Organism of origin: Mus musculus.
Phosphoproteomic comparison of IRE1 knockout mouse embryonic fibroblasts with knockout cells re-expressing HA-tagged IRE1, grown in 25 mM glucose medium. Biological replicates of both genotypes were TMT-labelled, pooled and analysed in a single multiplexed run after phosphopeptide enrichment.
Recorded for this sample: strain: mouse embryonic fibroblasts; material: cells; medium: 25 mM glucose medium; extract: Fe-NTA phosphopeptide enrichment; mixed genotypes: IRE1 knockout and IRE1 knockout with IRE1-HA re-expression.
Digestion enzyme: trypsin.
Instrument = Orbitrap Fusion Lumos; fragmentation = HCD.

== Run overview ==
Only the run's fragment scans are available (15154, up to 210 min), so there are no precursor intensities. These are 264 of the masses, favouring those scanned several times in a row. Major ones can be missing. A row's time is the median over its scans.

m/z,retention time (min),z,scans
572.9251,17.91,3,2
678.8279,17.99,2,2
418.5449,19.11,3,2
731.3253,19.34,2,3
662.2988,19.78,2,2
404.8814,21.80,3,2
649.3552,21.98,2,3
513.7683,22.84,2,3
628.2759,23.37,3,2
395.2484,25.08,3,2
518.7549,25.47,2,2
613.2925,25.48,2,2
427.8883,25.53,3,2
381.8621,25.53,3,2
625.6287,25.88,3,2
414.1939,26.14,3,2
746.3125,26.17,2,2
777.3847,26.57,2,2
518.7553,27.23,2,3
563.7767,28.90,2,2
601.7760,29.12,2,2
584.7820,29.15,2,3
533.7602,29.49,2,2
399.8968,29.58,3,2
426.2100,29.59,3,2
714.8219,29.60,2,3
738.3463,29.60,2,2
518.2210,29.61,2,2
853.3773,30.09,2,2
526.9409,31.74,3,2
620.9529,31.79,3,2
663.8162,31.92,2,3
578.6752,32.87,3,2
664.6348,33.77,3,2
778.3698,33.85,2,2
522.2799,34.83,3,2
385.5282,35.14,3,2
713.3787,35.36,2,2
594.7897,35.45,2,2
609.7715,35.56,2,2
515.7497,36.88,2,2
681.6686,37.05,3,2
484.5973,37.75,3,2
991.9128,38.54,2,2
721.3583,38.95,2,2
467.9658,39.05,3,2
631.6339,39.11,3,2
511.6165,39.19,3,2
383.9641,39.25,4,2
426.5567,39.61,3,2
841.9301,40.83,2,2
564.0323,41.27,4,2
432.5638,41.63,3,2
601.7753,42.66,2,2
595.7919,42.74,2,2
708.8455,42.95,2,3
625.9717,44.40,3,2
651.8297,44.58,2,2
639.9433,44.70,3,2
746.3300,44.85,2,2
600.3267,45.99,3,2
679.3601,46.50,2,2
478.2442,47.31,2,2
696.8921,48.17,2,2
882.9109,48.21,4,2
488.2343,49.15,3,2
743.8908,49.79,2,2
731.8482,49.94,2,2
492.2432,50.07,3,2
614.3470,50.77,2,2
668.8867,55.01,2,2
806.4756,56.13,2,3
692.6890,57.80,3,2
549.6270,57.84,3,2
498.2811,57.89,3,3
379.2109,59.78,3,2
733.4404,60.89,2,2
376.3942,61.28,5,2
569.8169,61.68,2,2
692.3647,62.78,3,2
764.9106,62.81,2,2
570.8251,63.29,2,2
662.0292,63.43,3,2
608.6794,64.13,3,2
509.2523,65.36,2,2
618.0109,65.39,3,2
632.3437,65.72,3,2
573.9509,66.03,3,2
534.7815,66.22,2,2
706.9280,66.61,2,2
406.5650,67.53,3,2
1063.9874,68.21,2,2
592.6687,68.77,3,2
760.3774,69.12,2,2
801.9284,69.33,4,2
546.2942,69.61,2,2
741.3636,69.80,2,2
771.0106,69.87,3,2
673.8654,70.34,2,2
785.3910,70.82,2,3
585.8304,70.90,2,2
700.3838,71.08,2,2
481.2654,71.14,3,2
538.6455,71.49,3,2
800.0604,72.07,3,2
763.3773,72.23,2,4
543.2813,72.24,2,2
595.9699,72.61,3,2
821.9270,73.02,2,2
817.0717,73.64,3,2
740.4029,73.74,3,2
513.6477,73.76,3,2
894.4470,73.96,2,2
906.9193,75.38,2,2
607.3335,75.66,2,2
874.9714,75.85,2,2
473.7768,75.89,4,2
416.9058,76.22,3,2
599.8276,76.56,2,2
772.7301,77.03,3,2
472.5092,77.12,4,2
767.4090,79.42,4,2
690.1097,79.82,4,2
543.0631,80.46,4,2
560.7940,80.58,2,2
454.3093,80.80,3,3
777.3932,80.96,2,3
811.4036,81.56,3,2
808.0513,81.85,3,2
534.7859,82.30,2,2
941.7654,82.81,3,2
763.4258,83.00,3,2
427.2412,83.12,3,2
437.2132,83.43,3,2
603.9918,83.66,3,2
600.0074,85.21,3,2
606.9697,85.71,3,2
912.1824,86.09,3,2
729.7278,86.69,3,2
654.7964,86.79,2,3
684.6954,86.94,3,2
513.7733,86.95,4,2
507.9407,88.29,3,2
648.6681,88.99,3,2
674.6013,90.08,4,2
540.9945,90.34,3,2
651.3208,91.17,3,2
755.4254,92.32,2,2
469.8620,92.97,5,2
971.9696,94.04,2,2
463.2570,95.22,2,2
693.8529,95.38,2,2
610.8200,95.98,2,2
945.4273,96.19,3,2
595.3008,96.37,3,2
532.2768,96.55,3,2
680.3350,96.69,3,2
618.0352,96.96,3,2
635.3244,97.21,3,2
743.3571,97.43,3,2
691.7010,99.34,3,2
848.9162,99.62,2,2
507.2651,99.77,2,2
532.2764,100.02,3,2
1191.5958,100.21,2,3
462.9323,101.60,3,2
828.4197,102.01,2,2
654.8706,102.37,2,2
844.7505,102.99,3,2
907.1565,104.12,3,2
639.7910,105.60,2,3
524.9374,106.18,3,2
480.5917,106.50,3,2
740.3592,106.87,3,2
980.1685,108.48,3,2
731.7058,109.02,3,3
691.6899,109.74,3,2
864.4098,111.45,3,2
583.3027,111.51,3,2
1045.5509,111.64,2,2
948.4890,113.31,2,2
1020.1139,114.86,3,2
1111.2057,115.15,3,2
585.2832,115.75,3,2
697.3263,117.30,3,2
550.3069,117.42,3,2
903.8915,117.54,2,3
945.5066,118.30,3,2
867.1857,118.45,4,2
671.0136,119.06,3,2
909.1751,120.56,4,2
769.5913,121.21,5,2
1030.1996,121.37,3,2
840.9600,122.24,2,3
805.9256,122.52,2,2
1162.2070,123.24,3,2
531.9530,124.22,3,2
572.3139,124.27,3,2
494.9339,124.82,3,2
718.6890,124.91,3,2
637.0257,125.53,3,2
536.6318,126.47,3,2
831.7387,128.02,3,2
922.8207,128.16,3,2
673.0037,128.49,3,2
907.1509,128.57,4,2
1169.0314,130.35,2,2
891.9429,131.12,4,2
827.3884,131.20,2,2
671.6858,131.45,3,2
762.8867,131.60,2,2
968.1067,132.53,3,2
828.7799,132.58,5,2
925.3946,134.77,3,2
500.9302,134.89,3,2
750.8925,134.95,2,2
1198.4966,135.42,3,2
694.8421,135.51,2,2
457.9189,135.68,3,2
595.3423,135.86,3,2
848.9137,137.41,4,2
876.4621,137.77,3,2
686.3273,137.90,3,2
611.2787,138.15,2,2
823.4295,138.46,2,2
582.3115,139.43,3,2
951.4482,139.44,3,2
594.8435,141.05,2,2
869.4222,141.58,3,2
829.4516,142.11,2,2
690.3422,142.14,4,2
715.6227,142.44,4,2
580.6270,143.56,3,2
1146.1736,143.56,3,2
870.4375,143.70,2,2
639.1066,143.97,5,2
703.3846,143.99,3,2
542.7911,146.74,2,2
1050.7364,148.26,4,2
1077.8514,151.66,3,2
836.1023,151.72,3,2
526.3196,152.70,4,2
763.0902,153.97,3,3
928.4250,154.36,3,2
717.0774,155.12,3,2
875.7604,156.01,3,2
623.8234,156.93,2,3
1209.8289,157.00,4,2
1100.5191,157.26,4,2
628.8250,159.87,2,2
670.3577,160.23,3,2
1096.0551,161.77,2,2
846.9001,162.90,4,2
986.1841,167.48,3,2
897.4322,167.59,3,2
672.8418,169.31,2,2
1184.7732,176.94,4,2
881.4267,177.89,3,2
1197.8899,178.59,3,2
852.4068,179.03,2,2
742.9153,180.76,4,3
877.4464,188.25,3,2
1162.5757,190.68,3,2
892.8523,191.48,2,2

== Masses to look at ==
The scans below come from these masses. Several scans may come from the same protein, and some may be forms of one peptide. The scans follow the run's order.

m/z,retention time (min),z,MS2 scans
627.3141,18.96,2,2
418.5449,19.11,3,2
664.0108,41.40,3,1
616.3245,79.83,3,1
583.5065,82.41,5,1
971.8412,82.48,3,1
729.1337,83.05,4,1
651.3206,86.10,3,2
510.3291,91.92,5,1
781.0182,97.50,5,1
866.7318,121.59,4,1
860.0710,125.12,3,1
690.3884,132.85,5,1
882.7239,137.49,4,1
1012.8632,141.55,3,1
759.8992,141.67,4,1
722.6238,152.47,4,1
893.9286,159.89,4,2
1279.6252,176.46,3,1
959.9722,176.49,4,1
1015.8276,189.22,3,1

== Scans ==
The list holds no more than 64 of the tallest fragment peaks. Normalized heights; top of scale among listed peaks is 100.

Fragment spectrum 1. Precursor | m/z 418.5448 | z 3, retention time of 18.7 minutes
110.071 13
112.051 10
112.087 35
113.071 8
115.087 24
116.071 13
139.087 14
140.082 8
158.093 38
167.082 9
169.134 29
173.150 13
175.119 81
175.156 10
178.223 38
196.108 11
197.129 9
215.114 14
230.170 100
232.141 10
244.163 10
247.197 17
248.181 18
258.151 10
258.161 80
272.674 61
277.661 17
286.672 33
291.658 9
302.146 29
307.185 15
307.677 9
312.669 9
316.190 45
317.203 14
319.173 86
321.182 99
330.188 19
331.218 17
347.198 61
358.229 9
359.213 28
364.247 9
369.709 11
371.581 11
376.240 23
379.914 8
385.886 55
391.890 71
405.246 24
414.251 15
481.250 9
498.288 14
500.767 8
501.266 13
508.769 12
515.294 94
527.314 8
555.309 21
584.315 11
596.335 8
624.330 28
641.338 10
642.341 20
Candidates, best first: {"(tmt)-ERGS(ph)PVSGR": 0.99}
From: Brefeldin A-inhibited guanine nucleotide-exchange protein 2 (Arfgef2, A2A5R2)
Labelled peaks:
mz,ion
112.087,imm. R-NH3
158.093,y1-NH3
169.134,internal PV-CO
175.119,y1
197.129,internal PV
215.114,y2-NH3
230.170,intact tag
232.141,y2
258.151,y5^2
258.161,b2^2
286.672,b3^2
302.146,y3-NH3
319.173,y3
321.182,b4-H3PO4^2
331.218,a1
359.213,b1
369.709,b5-H3PO4^2
385.886,precursor-H3PO4^3
498.288,b2-NH3
515.294,y5
555.309,b3-NH3
584.315,y6-H3PO4
641.338,y7-H3PO4

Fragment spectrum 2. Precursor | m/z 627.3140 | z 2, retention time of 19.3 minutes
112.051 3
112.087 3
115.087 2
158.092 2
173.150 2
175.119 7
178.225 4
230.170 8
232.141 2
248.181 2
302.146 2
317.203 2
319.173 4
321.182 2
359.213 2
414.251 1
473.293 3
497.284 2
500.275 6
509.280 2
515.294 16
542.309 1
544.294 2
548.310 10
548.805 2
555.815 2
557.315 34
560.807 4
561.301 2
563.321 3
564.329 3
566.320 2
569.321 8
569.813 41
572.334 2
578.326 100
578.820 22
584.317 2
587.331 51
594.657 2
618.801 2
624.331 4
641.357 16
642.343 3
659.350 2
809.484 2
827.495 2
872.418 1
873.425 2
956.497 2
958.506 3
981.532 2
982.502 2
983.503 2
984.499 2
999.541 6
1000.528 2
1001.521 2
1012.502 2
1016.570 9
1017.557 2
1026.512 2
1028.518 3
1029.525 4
Same neutral mass as scan 1, at another charge. Shared peaks include that scan's b1, y1, y2, y3 and y5.
Candidates, best first: {"(tmt)-ERGS(ph)PVSGR": 0.99}
From: Brefeldin A-inhibited guanine nucleotide-exchange protein 2 (Arfgef2, A2A5R2)
Labelled peaks:
mz,ion
112.087,imm. R-NH3
158.092,y1-NH3
175.119,y1
230.170,intact tag
232.141,y2
302.146,y3-NH3
319.173,y3
321.182,b4-H3PO4^2
359.213,b1
497.284,y5-H2O
515.294,y5
572.334,b3
578.326,precursor-H3PO4^2
584.317,y6-H3PO4
618.801,precursor-NH3^2
641.357,b4-H3PO4
981.532,b8-H3PO4

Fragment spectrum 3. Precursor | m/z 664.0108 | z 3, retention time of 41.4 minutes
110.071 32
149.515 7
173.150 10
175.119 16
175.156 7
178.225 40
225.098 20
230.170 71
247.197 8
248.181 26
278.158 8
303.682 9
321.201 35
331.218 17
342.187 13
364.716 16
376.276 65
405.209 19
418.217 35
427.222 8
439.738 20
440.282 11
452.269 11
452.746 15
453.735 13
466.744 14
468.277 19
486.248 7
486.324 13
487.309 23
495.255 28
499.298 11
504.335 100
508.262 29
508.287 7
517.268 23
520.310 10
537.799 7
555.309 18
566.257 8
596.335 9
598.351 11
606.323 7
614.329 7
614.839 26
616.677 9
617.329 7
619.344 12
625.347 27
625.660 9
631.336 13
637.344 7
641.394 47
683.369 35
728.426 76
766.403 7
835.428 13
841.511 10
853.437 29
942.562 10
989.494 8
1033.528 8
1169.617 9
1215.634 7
Candidates, best first: {"(tmt)-THSAGTS(ph)PTISHQK(tmt)": 0.75, "(tmt)-THSAGT(ph)SPTISHQK(tmt)": 0.25}
The peaks do not settle the modification site.
From: Insulin receptor substrate 1 (Irs1, P35569)
Labelled peaks, taking the likeliest candidate:
mz,ion
110.071,imm. H
225.098,internal HS
230.170,intact tag
278.158,b3^2
321.201,y3^2
331.218,b1
342.187,b5^2
364.716,y4^2
376.276,y1
427.222,b7-H3PO4^2
440.282,a2
468.277,b2
486.324,y2-H2O
487.309,y2-NH3
504.335,y2
520.310,y7^2
555.309,b3
566.257,b9-H2O^2
641.394,y3
683.369,b5
728.426,y4
766.403,b6-H2O
841.511,y5
853.437,b7-H3PO4
942.562,y6

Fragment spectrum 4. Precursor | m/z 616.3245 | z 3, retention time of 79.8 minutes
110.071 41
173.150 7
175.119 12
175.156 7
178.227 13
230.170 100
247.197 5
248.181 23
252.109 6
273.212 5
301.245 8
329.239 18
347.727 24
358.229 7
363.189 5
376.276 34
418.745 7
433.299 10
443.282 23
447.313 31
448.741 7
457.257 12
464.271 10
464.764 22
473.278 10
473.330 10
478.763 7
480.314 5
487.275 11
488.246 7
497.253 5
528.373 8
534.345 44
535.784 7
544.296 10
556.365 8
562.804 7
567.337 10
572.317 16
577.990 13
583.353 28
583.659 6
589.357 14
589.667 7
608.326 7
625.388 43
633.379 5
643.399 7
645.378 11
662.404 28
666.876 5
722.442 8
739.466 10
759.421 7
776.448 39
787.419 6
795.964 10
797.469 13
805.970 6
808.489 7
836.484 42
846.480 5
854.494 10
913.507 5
Candidates, best first: {"(tmt)-VNLS(ph)PNHNQSAK(tmt)": 0.99}
From: Insulin receptor substrate 1 (Irs1, P35569)
Labelled peaks:
mz,ion
110.071,imm. H
230.170,intact tag
252.109,internal NH
301.245,a1
329.239,b1
376.276,y1
443.282,b2
447.313,y2
448.741,y6-NH3^2
457.257,y6^2
487.275,b7-H3PO4^2
528.373,a3
534.345,y3
544.296,b8-H3PO4^2
556.365,b3
562.804,y8^2
608.326,b9-H3PO4^2
625.388,b4-H3PO4
645.378,y4-NH3
662.404,y4
722.442,b5-H3PO4
759.421,y5-NH3
776.448,y5
836.484,b6-H3PO4
913.507,y6

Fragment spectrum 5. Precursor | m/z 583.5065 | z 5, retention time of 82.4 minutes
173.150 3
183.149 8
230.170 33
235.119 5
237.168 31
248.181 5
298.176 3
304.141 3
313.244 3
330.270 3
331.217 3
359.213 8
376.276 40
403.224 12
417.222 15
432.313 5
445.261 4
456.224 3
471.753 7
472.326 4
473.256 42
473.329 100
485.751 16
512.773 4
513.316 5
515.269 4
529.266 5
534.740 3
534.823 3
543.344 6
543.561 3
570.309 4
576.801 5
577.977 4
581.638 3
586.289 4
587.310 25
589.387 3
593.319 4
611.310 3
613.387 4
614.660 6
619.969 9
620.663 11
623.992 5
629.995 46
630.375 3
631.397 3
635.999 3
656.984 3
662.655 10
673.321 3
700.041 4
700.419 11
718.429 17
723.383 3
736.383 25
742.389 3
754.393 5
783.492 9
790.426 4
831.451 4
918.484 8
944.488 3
Candidates, best first: {"(tmt)-ENPPS(ph)PHSNSSGK(tmt)QPLSGTPK(tmt)": 0.98}
From: Swi5-dependent recombination DNA repair protein 1 homolog (Sfr1, Q8BP27)
Labelled peaks:
mz,ion
230.170,intact tag
235.119,internal PH
237.168,y2^2
298.176,internal PLS
331.217,a1
359.213,b1
376.276,y1
445.261,a2
473.256,b2
473.329,y2
485.751,b7-H3PO4^2
529.266,b8-H3PO4^2
534.740,b7^2
543.344,internal GK(tmt)Q
570.309,b3
586.289,b9-H3PO4^2
613.387,y4-H2O
619.969,b13^3
630.375,internal SGK(tmt)Q
631.397,y4
662.655,b14^3
673.321,b11-H3PO4^2
700.419,y5-H2O
718.429,y5
736.383,b5-H3PO4
944.488,b14-H3PO4^2

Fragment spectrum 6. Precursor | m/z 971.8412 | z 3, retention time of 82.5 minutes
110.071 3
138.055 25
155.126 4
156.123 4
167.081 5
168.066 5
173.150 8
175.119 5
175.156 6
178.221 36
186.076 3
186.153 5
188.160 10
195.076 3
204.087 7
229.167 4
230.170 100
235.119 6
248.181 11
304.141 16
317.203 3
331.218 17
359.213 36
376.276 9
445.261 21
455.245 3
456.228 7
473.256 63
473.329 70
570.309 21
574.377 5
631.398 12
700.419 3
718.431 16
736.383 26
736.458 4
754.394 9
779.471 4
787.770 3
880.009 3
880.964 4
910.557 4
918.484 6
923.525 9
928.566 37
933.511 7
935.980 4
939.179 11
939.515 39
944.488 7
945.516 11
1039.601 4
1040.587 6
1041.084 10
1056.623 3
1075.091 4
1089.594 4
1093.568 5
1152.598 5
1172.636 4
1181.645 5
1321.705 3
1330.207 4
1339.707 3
The same neutral mass as scan 5, at another charge and at about the same time. Shared peaks include that scan's b1, b2, b3, y1, y2, y4 and y5.
Candidates, best first: {"(tmt)-ENPPS(ph)PHSNSSGK(tmt)QPLSGTPK(tmt)": 0.90, "(tmt)-ENPPSPHS(ph)NSSGK(tmt)QPLSGTPK(tmt)": 0.05}
The peaks do not settle the modification site.
From: Swi5-dependent recombination DNA repair protein 1 homolog (Sfr1, Q8BP27)
Labelled peaks, taking the likeliest candidate:
mz,ion
110.071,imm. H
230.170,intact tag
235.119,internal PH
331.218,a1
359.213,b1
376.276,y1
445.261,a2
455.245,b2-H2O
456.228,b2-NH3
473.256,b2
473.329,y2
570.309,b3
574.377,y3
631.398,y4
700.419,y5-H2O
718.431,y5
736.383,b5-H3PO4
779.471,y11^2
880.009,y13^2
910.557,y7-H2O
923.525,y14^2
928.566,y7
939.179,precursor-H3PO4^3
944.488,b14-H3PO4^2
1039.601,y8-NH3
1040.587,y16^2
1041.084,y16^2 M+1
1056.623,y8
1075.091,y17-H3PO4^2

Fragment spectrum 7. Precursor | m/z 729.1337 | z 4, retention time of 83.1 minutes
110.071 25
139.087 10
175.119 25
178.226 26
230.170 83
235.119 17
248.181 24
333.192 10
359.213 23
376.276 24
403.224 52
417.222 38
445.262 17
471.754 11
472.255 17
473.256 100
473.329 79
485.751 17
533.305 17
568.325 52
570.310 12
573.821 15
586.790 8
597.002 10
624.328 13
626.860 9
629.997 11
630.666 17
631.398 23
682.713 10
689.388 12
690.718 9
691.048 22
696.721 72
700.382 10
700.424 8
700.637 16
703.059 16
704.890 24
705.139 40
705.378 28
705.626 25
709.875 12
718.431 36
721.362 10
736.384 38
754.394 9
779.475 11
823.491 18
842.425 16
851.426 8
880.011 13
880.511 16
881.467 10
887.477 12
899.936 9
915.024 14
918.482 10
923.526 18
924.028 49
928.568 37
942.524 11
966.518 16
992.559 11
The same neutral mass as scan 6, at another charge. Recurring here: that scan's y1, y2, y4, y5, y7, y11^2, y13^2 and y14^2.
Candidates, best first: {"(tmt)-ENPPS(ph)PHSNSSGK(tmt)QPLSGTPK(tmt)": 0.98}
From: Swi5-dependent recombination DNA repair protein 1 homolog (Sfr1, Q8BP27)
Labelled peaks:
mz,ion
110.071,imm. H
230.170,intact tag
359.213,b1
376.276,y1
445.262,a2
473.256,b2
473.329,y2
485.751,b7-H3PO4^2
570.310,b3
631.398,y4
700.424,y5-H2O
718.431,y5
736.384,b5-H3PO4
779.475,y11^2
880.011,y13^2
880.511,y13^2 M+1
923.526,y14^2
928.568,y7

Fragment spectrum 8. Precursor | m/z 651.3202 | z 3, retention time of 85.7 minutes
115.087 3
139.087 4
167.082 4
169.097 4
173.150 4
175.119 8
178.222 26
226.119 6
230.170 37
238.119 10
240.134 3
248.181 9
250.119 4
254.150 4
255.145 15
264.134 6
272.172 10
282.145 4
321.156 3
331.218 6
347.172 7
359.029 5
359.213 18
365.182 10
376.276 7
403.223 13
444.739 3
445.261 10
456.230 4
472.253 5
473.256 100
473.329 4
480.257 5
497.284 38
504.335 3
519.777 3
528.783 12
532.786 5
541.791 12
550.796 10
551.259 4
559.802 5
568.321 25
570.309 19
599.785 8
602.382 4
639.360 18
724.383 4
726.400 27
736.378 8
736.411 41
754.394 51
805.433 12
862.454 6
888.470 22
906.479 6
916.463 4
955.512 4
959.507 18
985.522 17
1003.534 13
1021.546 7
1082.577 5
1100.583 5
Candidates, best first: {"(tmt)-ENPPSPPTS(ph)PAAPQPR": 0.98}
From: Swi5-dependent recombination DNA repair protein 1 homolog (Sfr1, Q8BP27)
Labelled peaks:
mz,ion
169.097,internal PA
175.119,y1
226.119,internal PQ
230.170,intact tag
240.134,internal PAA
255.145,y2-NH3
264.134,internal PPS-H2O
272.172,y2
282.145,internal PPS
331.218,a1
359.213,b1
403.223,y8-H3PO4^2
445.261,a2
456.230,b2-NH3
473.256,b2
480.257,y4-NH3
497.284,y4
550.796,y11-H3PO4^2
551.259,y10^2
568.321,y5
570.309,b3
599.785,y11^2
639.360,y6
726.400,a5
736.378,b5-H2O
736.411,y7
754.394,b5
805.433,y8-H3PO4
906.479,y9-H3PO4
1003.534,y10-H3PO4
1100.583,y11-H3PO4

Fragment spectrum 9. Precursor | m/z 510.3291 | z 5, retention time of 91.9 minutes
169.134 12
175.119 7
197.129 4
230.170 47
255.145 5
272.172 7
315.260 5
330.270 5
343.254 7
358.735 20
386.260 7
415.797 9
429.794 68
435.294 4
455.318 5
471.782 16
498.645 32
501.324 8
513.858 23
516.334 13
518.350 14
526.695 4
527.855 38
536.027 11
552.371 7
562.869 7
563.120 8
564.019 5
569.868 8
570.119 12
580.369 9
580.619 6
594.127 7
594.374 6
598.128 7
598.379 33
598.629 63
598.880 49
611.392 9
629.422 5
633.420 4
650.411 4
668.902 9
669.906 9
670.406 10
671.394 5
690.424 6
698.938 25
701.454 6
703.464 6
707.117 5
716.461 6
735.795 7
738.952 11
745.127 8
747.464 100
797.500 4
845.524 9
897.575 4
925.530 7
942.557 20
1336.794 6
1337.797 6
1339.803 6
Candidates, best first: {"(tmt)-LSAK(tmt)PVPPK(tmt)PESK(tmt)PR": 0.99}
From: High mobility group nucleosome-binding domain-containing protein 3 (Hmgn3, Q9DCB1)
Labelled peaks:
mz,ion
169.134,internal PV-CO
175.119,y1
197.129,internal PV
230.170,intact tag
255.145,y2-NH3
272.172,y2
315.260,a1
343.254,b1
358.735,y4^2
429.794,b4^2
455.318,internal K(tmt)P
471.782,y6^2
498.645,y9^3
501.324,b3
516.334,internal SAK(tmt)
527.855,b6^2
536.027,b9^3
552.371,internal PPK(tmt)
564.019,y11^3
611.392,b11^3
650.411,y7^2
671.394,internal K(tmt)PES
690.424,y8-NH3^2
698.938,y8^2
716.461,y4
735.795,y14^3
738.952,y9-NH3^2
747.464,y9^2
845.524,y11^2
925.530,y6-NH3
942.557,y6

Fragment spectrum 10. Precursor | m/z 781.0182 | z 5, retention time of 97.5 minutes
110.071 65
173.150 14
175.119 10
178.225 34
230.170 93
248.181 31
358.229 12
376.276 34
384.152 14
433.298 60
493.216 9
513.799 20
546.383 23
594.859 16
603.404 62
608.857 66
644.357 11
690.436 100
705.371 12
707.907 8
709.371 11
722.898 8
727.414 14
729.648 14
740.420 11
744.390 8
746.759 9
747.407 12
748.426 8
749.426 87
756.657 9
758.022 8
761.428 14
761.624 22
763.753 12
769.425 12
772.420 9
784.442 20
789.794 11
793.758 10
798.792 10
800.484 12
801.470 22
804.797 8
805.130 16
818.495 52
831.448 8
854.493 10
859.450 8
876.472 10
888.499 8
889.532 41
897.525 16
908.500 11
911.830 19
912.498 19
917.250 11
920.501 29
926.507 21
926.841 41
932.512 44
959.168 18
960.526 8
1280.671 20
Candidates, best first: {"(tmt)-QSQAQSK(tmt)PTT(ph)PEK(tmt)AELPNGDHAQSGLGK(tmt)": 0.95}
From: Brefeldin A-inhibited guanine nucleotide-exchange protein 2 (Arfgef2, A2A5R2)
Labelled peaks:
mz,ion
110.071,imm. H
230.170,intact tag
358.229,b1
376.276,y1
384.152,internal PNGD
433.298,y2
513.799,y8^2
546.383,y3
603.404,y4
608.857,b7^2
644.357,b4
690.436,y5
705.371,y12^2
707.907,b9^2
749.426,b10-H3PO4^2
761.428,precursor-H3PO4^5
761.624,precursor-H3PO4^5 M+1
769.425,y18^3
772.420,b5
784.442,internal PEK(tmt)AE
793.758,b15^3
800.484,y6-H2O
801.470,y6-NH3
818.495,y6
831.448,b16^3
859.450,b6
889.532,y7
897.525,internal PEK(tmt)AEL
959.168,b20^3

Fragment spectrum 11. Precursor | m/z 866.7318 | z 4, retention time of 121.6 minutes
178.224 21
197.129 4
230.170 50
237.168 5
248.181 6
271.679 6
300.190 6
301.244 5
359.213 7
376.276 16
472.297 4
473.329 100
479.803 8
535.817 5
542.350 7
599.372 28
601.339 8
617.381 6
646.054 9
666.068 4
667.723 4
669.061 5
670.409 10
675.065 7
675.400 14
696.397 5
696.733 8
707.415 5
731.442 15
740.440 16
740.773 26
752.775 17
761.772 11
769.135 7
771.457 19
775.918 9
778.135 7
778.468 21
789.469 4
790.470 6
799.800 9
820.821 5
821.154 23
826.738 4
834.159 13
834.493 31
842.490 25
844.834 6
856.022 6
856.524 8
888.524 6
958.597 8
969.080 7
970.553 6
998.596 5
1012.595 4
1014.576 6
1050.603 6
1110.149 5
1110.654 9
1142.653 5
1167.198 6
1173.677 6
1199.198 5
Candidates, best first: {"(tmt)-ELEK(tmt)PM(ox)QSK(tmt)PQSPVIQATAGS(ph)PK(tmt)": 0.99}
From: Brefeldin A-inhibited guanine nucleotide-exchange protein 2 (Arfgef2, A2A5R2)
Labelled peaks:
mz,ion
230.170,intact tag
237.168,y2^2
271.679,y3-H3PO4^2
300.190,y4-H3PO4^2
359.213,b1
376.276,y1
472.297,b2
473.329,y2
479.803,b4^2
542.350,y3-H3PO4
599.372,y4-H3PO4
601.339,b3
670.409,y5-H3PO4
696.397,b12^3
696.733,b12^3 M+1
761.772,b14^3
771.457,y6-H3PO4
842.490,y7-H3PO4
958.597,b4
970.553,y8-H3PO4

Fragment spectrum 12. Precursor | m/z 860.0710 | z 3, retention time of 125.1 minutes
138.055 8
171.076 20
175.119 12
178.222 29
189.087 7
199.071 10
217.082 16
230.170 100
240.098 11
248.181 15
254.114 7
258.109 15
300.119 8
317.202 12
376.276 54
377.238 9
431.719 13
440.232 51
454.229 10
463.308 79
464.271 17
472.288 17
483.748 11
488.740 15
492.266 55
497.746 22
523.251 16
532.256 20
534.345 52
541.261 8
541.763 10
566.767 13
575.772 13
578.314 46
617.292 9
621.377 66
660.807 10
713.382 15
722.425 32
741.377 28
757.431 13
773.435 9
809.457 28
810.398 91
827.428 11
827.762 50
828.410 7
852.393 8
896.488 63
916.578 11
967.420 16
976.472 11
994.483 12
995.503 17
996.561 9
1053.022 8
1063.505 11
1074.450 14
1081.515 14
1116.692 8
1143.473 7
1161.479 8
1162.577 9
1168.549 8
Candidates, best first: {"(tmt)-SFNYS(ph)PSSSTSEVSSTSASK(tmt)": 0.95}
From: Regulation of nuclear pre-mRNA domain-containing protein 2 (Rprd2, Q6NXI6)
Labelled peaks:
mz,ion
171.076,internal ST-H2O
189.087,internal ST
199.071,internal SE-H2O
217.082,internal SE
230.170,intact tag
317.202,b1
376.276,y1
440.232,y7-NH3^2
463.308,y2
464.271,b2
534.345,y3
578.314,b3
621.377,y4
713.382,a4
722.425,y5
741.377,b4
809.457,y6
810.398,b5-H3PO4
896.488,y7
994.483,b7-H3PO4
1074.450,b7-H2O
1081.515,b8-H3PO4
1161.479,b8-H2O
1168.549,b9-H3PO4

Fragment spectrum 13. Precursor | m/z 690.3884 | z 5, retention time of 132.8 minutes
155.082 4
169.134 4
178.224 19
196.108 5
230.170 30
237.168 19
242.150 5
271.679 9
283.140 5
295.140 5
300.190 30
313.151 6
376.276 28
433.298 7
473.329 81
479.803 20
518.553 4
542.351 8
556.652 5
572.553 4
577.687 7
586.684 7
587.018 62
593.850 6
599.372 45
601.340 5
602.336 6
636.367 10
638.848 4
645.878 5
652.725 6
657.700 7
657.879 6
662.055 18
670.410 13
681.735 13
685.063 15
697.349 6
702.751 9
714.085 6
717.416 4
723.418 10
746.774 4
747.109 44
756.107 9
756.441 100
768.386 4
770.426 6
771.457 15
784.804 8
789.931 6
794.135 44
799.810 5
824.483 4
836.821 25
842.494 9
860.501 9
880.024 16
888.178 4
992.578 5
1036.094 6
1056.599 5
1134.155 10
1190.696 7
Relative to scan 11, the neutral mass is about 15.99 Da lighter. Shared peaks include scan 11's b3, b4^2, y1, y2 and y2^2. Moved by the same mass, divided by the ion's charge: that scan's b14^3 to 756.441.
Candidates, best first: {"(tmt)-ELEK(tmt)PMQSK(tmt)PQSPVIQATAGS(ph)PK(tmt)": 0.99}
From: Brefeldin A-inhibited guanine nucleotide-exchange protein 2 (Arfgef2, A2A5R2)
Labelled peaks:
mz,ion
230.170,intact tag
237.168,y2^2
242.150,internal IQ
271.679,y3-H3PO4^2
295.140,internal PQS-H2O
300.190,y4-H3PO4^2
313.151,internal PQS
376.276,y1
473.329,y2
479.803,b4^2
542.351,y3-H3PO4
587.018,b9^3
593.850,b6^2
599.372,y4-H3PO4
601.340,b3
657.879,b7^2
662.055,b11^3
670.410,y5-H3PO4
697.349,y4
723.418,b13^3
756.441,b14^3
768.386,y5
771.457,y6-H3PO4
794.135,b15^3
836.821,b16^3
842.494,y7-H3PO4
860.501,b17^3
880.024,b9^2
992.578,b11^2
1036.094,b12^2
1134.155,b14^2
1190.696,b15^2

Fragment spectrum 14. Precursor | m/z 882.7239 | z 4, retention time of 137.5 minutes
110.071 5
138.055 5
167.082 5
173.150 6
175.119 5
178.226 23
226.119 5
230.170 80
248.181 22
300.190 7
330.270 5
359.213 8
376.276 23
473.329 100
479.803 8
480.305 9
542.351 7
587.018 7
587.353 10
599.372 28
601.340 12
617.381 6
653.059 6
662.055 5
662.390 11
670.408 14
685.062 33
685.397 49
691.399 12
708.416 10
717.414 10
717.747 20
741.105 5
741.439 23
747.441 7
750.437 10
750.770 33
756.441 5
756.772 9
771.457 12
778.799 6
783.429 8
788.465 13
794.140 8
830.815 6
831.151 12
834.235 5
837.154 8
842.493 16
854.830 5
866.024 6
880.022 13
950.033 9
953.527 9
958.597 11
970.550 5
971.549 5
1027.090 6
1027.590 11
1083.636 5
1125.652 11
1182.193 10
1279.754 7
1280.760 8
Relative to scan 13, this peptide measures about 79.96 Da heavier. Recurring here: scan 13's b3, b4^2, b9^2, b9^3, b11^3, y1 and y2.
Candidates, best first: {"(tmt)-ELEK(tmt)PMQSK(tmt)PQS(ph)PVIQATAGS(ph)PK(tmt)": 0.98}
From: Brefeldin A-inhibited guanine nucleotide-exchange protein 2 (Arfgef2, A2A5R2)
Labelled peaks:
mz,ion
230.170,intact tag
300.190,y4-H3PO4^2
359.213,b1
376.276,y1
473.329,y2
479.803,b4^2
480.305,b4^2 M+1
542.351,y3-H3PO4
587.018,b9^3
587.353,b9^3 M+1
599.372,y4-H3PO4
601.340,b3
662.055,b11^3
662.390,b11^3 M+1
670.408,y5-H3PO4
771.457,y6-H3PO4
842.493,y7-H3PO4
880.022,b9^2
958.597,b4
970.550,y8-H3PO4
971.549,y8-H3PO4 M+1
1027.090,b12-H3PO4^2
1027.590,b12-H3PO4^2 M+1
1083.636,y9-H3PO4
1279.754,y11-H3PO4
1280.760,y11-H3PO4 M+1

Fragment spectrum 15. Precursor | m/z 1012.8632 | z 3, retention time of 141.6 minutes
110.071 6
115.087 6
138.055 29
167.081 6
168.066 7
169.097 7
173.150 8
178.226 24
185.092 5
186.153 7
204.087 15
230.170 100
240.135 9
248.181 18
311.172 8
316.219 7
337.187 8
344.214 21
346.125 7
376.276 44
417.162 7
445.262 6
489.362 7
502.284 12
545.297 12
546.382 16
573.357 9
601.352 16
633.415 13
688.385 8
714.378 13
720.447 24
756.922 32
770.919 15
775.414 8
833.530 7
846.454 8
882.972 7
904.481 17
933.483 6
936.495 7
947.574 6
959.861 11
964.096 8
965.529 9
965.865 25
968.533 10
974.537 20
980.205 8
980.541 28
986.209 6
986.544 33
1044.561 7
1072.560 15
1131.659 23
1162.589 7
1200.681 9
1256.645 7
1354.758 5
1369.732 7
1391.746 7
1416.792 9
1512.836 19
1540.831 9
Candidates, best first: {"(tmt)-NTGVSSASRPSPGIPTS(ph)PSNLSSGLK(tmt)": 0.95}
From: Regulation of nuclear pre-mRNA domain-containing protein 2 (Rprd2, Q6NXI6)
Labelled peaks:
mz,ion
230.170,intact tag
316.219,a1
344.214,b1
376.276,y1
445.262,b2
489.362,y2
502.284,b3
545.297,b9^2
546.382,y3
573.357,a4
601.352,b4
633.415,y4
688.385,b5
714.378,b13^2
720.447,y5
770.919,b14^2
775.414,b6
833.530,y6
846.454,b7
904.481,b17-H3PO4^2
933.483,b8
947.574,y7
980.205,precursor-H3PO4^3
980.541,precursor-H3PO4^3 M+1
1072.560,b9-NH3
1131.659,y9
1200.681,y10-H3PO4
1256.645,b11-NH3
1512.836,a14
1540.831,b14

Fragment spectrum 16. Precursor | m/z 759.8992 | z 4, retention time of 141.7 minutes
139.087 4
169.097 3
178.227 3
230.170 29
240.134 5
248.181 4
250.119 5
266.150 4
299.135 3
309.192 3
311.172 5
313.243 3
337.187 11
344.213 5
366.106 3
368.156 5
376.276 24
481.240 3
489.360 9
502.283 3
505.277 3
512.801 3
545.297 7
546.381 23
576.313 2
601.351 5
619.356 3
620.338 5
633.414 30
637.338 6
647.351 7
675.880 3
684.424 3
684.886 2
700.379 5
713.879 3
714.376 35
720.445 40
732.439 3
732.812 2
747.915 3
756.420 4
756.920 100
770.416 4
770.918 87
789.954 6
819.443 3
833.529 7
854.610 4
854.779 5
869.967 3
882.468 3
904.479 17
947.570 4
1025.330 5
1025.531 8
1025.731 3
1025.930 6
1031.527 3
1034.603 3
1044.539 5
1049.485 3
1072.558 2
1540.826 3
The same neutral mass as scan 15, at another charge and at about the same time. Recurring here: scan 15's b14^2, y1, y2, y3, y4, y5, y6 and y7.
Candidates, best first: {"(tmt)-NTGVSSASRPSPGIPTS(ph)PSNLSSGLK(tmt)": 0.95}
From: Regulation of nuclear pre-mRNA domain-containing protein 2 (Rprd2, Q6NXI6)
Labelled peaks:
mz,ion
230.170,intact tag
299.135,internal PSN
344.213,b1
366.106,internal PTS(ph)
376.276,y1
489.360,y2
502.283,b3
545.297,b9^2
546.381,y3
601.351,b4
633.414,y4
637.338,b11^2
714.376,b13^2
720.445,y5
770.918,b14^2
819.443,b15^2
833.529,y6
869.967,b16^2
882.468,y15^2
904.479,b17-H3PO4^2
947.570,y7
1034.603,y8
1072.558,b9-NH3
1540.826,b14

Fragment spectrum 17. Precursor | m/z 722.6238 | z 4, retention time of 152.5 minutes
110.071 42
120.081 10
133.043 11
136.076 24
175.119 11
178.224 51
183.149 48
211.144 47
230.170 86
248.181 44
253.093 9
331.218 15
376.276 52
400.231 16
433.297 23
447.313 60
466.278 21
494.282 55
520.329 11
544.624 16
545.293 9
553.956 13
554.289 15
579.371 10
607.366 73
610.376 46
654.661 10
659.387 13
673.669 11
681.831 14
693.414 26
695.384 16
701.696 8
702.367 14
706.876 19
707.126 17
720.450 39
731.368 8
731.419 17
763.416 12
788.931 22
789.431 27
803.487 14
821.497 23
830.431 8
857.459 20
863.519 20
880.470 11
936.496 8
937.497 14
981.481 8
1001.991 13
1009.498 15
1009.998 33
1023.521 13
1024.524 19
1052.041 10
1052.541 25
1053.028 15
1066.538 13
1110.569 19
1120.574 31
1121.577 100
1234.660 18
Candidates, best first: {"(tmt)-TYILTC(cam)EHDVLRDDGIM(ox)YAK(tmt)": 0.99}
From: Neutral cholesterol ester hydrolase 1 (Nceh1, Q8BLF1)
Labelled peaks:
mz,ion
110.071,imm. H
133.043,imm. C(cam)
136.076,imm. Y
230.170,intact tag
331.218,b1
376.276,y1
447.313,y2
494.282,b2
579.371,a3
607.366,b3
610.376,y3
681.831,b9^2
693.414,y4-CH4SO
720.450,b4
731.368,b10^2
731.419,y11-CH4SO^2
763.416,y11^2
803.487,b5-H2O
821.497,b5
863.519,y6-CH4SO
1009.498,b15^2
1009.998,b15^2 M+1
1024.524,y7-H2O
1110.569,b7

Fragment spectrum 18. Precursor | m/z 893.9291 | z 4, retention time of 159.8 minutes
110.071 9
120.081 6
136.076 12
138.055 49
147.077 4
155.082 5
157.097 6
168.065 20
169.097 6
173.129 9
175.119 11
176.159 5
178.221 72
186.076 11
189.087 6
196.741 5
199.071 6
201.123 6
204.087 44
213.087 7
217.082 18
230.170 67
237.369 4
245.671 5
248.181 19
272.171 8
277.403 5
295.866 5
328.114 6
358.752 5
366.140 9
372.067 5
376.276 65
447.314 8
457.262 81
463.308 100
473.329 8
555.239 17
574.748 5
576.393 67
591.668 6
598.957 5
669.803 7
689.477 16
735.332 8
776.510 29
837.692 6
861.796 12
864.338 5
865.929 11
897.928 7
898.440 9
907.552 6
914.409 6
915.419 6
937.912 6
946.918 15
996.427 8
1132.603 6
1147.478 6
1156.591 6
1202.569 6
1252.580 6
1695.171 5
Candidates, best first: {"(tmt)-SGT(ph)PTQDEM(ox)M(ox)DK(tmt)PTSSSVDTMSLLSK(tmt)": 0.75, "(tmt)-S(ph)GTPTQDEM(ox)M(ox)DK(tmt)PTSSSVDTMSLLSK(tmt)": 0.10}
The peaks do not settle the modification site.
From: Regulation of nuclear pre-mRNA domain-containing protein 2 (Rprd2, Q6NXI6)
Labelled peaks, taking the likeliest candidate:
mz,ion
173.129,internal SL-CO
189.087,internal TS
199.071,internal DT-H2O
201.123,internal SL
217.082,internal DT
230.170,intact tag
376.276,y1
457.262,b3-H3PO4
463.308,y2
555.239,b3
576.393,y3
689.477,y4
735.332,b5-H2O
776.510,y5
898.440,b7-H3PO4
907.552,y6
937.912,b12-NH3^2
996.427,b7

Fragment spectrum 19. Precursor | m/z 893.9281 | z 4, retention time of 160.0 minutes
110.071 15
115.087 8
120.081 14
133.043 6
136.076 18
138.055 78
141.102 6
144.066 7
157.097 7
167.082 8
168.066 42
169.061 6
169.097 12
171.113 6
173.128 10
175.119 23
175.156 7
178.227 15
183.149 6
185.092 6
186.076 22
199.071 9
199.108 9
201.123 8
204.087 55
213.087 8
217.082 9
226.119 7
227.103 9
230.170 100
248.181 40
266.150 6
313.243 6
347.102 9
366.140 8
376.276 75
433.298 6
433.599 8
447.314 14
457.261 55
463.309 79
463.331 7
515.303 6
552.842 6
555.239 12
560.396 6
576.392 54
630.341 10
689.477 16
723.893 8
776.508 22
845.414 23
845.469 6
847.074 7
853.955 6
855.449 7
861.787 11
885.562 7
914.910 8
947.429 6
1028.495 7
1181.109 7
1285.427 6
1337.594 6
Candidates, best first: {"(tmt)-SGT(ph)PTQDEM(ox)MDK(tmt)PTSSSVDTM(ox)SLLSK(tmt)": 0.25, "(tmt)-SGT(ph)PTQDEMM(ox)DK(tmt)PTSSSVDTM(ox)SLLSK(tmt)": 0.20, "(tmt)-SGT(ph)PTQDEM(ox)M(ox)DK(tmt)PTSSSVDTMSLLSK(tmt)": 0.15}
The peaks do not settle the modification site.
From: Regulation of nuclear pre-mRNA domain-containing protein 2 (Rprd2, Q6NXI6), if the peptide is right
Labelled peaks, taking the likeliest candidate:
mz,ion
230.170,intact tag
376.276,y1
457.261,b3-H3PO4
463.309,y2
555.239,b3
576.392,y3
689.477,y4
776.508,y5

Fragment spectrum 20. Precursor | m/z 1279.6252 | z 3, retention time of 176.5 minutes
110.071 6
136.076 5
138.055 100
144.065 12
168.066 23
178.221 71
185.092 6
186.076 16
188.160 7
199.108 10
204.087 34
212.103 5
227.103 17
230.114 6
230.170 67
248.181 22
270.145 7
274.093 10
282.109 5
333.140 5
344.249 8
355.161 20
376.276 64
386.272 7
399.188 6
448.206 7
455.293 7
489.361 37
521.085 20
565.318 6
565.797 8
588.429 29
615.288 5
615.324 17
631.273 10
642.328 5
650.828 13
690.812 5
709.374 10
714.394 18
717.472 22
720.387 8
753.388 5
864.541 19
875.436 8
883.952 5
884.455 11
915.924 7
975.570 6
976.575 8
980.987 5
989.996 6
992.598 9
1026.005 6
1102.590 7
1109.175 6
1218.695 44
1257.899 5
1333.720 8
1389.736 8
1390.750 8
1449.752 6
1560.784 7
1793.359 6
Candidates, best first: {"(tmt)-RC(cam)S(ph)VTSVESTVSSGTQTAIQDDPEQFEVIK(tmt)": 0.60, "(tmt)-RC(cam)SVTS(ph)VESTVSSGTQTAIQDDPEQFEVIK(tmt)": 0.20, "(tmt)-RC(cam)SVT(ph)SVESTVSSGTQTAIQDDPEQFEVIK(tmt)": 0.10}
The peaks do not settle the modification site.
From: Brefeldin A-inhibited guanine nucleotide-exchange protein 2 (Arfgef2, A2A5R2)
Labelled peaks, taking the likeliest candidate:
mz,ion
230.170,intact tag
333.140,internal SSGT
355.161,internal PEQ
376.276,y1
386.272,b1
448.206,b5-H2O^2
489.361,y2
565.797,b8-H3PO4^2
588.429,y3
615.324,b3-H3PO4
631.273,internal PEQFE
709.374,b11-H3PO4^2
714.394,b4-H3PO4
717.472,y4
864.541,y5
875.436,b15-H3PO4^2
975.570,y6-NH3
976.575,y6-NH3 M+1
989.996,b17-H3PO4^2
992.598,y6
1218.695,y8
1333.720,y9

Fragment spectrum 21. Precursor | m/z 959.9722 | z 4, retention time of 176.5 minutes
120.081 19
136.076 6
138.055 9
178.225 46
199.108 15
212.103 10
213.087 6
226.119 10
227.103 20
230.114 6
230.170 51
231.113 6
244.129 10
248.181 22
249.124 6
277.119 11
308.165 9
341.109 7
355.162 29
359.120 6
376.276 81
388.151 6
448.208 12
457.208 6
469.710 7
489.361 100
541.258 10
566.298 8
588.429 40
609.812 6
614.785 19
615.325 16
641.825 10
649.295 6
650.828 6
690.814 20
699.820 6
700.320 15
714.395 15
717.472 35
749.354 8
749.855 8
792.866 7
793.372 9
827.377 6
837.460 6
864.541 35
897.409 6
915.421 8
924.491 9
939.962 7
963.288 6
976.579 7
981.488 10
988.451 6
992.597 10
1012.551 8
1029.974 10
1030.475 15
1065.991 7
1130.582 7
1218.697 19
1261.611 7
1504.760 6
Candidates, best first: {"(tmt)-RC(cam)S(ph)VTSVESTVSSGTQTAIQDDPEQFEVIK(tmt)": 0.85}
From: Brefeldin A-inhibited guanine nucleotide-exchange protein 2 (Arfgef2, A2A5R2)
Labelled peaks:
mz,ion
120.081,imm. F
199.108,internal PE-CO
212.103,internal TQ-H2O
213.087,internal DP
227.103,internal PE
230.114,internal TQ
230.170,intact tag
249.124,internal FE-CO
277.119,internal FE
308.165,b3-H3PO4^2
355.162,internal PEQ
359.120,internal QDD
376.276,y1
448.208,b5-H2O^2
457.208,b5^2
489.361,y2
541.258,b7-H2O^2
588.429,y3
614.785,b8^2
615.325,b3-H3PO4
649.295,b9-H2O^2
699.820,b10-H2O^2
714.395,b4-H3PO4
717.472,y4
749.354,b11-H2O^2
749.855,b11-H2O^2 M+1
792.866,b12-H2O^2
793.372,b12-H2O^2 M+1
864.541,y5
915.421,b15-H2O^2
988.451,b16^2
992.597,y6
1029.974,b17-H2O^2
1030.475,b17-H2O^2 M+1
1065.991,b18-NH3^2
1130.582,b8-H3PO4
1218.697,y8
1504.760,b12-H3PO4

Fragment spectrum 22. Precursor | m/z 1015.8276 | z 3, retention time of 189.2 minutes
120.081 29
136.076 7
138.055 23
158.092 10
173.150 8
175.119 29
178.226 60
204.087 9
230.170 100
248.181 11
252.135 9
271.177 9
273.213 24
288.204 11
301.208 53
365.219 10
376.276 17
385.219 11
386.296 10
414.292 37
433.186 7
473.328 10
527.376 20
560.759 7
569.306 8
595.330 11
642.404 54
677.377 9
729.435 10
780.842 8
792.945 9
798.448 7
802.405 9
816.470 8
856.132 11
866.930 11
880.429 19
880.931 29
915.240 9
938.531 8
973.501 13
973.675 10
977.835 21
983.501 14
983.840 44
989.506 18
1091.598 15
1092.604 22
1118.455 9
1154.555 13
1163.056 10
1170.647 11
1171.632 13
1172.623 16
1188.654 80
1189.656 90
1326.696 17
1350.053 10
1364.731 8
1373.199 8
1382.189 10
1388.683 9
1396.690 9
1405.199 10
Candidates, best first: {"(tmt)-ALLDSSENC(cam)DRLSS(ph)PPGLFGAFNIR": 0.90, "(tmt)-ALLDSSENC(cam)DRLS(ph)SPPGLFGAFNIR": 0.05}
The peaks do not settle the modification site.
From: Regulation of nuclear pre-mRNA domain-containing protein 2 (Rprd2, Q6NXI6)
Labelled peaks, taking the likeliest candidate:
mz,ion
120.081,imm. F
158.092,y1-NH3
175.119,y1
230.170,intact tag
252.135,internal PPG
271.177,y2-NH3
273.213,a1
288.204,y2
301.208,b1
365.219,internal PPGL
385.219,y3-NH3
386.296,a2
414.292,b2
527.376,b3
569.306,internal PPGLFG
642.404,b4
677.377,y6
729.435,b5
802.405,b12^2
816.470,b6
880.429,b14-H3PO4^2
880.931,b14-H3PO4^2 M+1
1091.598,y10
1171.632,y11-NH3
1188.654,y11
1189.656,y11 M+1

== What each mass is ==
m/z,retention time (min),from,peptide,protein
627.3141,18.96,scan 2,(tmt)-ERGS(ph)PVSGR,Arfgef2
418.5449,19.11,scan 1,(tmt)-ERGS(ph)PVSGR,Arfgef2
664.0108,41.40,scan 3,(tmt)-THSAGTS(ph)PTISHQK(tmt) (site uncertain),Irs1
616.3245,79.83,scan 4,(tmt)-VNLS(ph)PNHNQSAK(tmt),Irs1
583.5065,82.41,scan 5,(tmt)-ENPPS(ph)PHSNSSGK(tmt)QPLSGTPK(tmt),Sfr1
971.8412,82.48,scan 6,(tmt)-ENPPS(ph)PHSNSSGK(tmt)QPLSGTPK(tmt) (site uncertain),Sfr1
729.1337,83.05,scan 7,(tmt)-ENPPS(ph)PHSNSSGK(tmt)QPLSGTPK(tmt),Sfr1
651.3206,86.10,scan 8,(tmt)-ENPPSPPTS(ph)PAAPQPR,Sfr1
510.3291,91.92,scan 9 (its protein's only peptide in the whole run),(tmt)-LSAK(tmt)PVPPK(tmt)PESK(tmt)PR,Hmgn3 (rests on one peptide)
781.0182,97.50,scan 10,(tmt)-QSQAQSK(tmt)PTT(ph)PEK(tmt)AELPNGDHAQSGLGK(tmt),Arfgef2
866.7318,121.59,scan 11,(tmt)-ELEK(tmt)PM(ox)QSK(tmt)PQSPVIQATAGS(ph)PK(tmt),Arfgef2
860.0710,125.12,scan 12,(tmt)-SFNYS(ph)PSSSTSEVSSTSASK(tmt),Rprd2
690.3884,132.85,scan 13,(tmt)-ELEK(tmt)PMQSK(tmt)PQSPVIQATAGS(ph)PK(tmt),Arfgef2
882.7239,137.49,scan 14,(tmt)-ELEK(tmt)PMQSK(tmt)PQS(ph)PVIQATAGS(ph)PK(tmt),Arfgef2
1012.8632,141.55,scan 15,(tmt)-NTGVSSASRPSPGIPTS(ph)PSNLSSGLK(tmt),Rprd2
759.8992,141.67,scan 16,(tmt)-NTGVSSASRPSPGIPTS(ph)PSNLSSGLK(tmt),Rprd2
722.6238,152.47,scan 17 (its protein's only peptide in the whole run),(tmt)-TYILTC(cam)EHDVLRDDGIM(ox)YAK(tmt),Nceh1 (rests on one peptide)
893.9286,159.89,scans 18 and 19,(tmt)-SGT(ph)PTQDEM(ox)M(ox)DK(tmt)PTSSSVDTMSLLSK(tmt) (site uncertain),Rprd2
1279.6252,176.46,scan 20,(tmt)-RC(cam)S(ph)VTSVESTVSSGTQTAIQDDPEQFEVIK(tmt) (site uncertain),Arfgef2
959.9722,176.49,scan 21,(tmt)-RC(cam)S(ph)VTSVESTVSSGTQTAIQDDPEQFEVIK(tmt),Arfgef2
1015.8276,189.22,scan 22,(tmt)-ALLDSSENC(cam)DRLSS(ph)PPGLFGAFNIR (site uncertain),Rprd2

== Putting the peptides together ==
- Scans 1, 2, 10, 11, 13, 14, 20 and 21: 4 peptides of Brefeldin A-inhibited guanine nucleotide-exchange protein 2 (Arfgef2, A2A5R2). These scans cover residues 207-229, 235-262, 273-281 and 619-648 of its 1792 residues.
- Scans 3 and 4: 2 peptides of Insulin receptor substrate 1 (Irs1, P35569). These scans cover residues 520-533 and 1071-1082 of its 1233 residues.
- Scans 5, 6, 7 and 8: 2 peptides of Swi5-dependent recombination DNA repair protein 1 homolog (Sfr1, Q8BP27). These scans cover residues 63-78 and 111-131 of its 319 residues.
- Scans 12, 15, 16, 18 and 22: 4 peptides of Regulation of nuclear pre-mRNA domain-containing protein 2 (Rprd2, Q6NXI6). These scans cover residues 488-513, 608-627, 749-774 and 914-938 of its 1469 residues. Scan 19 may belong here too.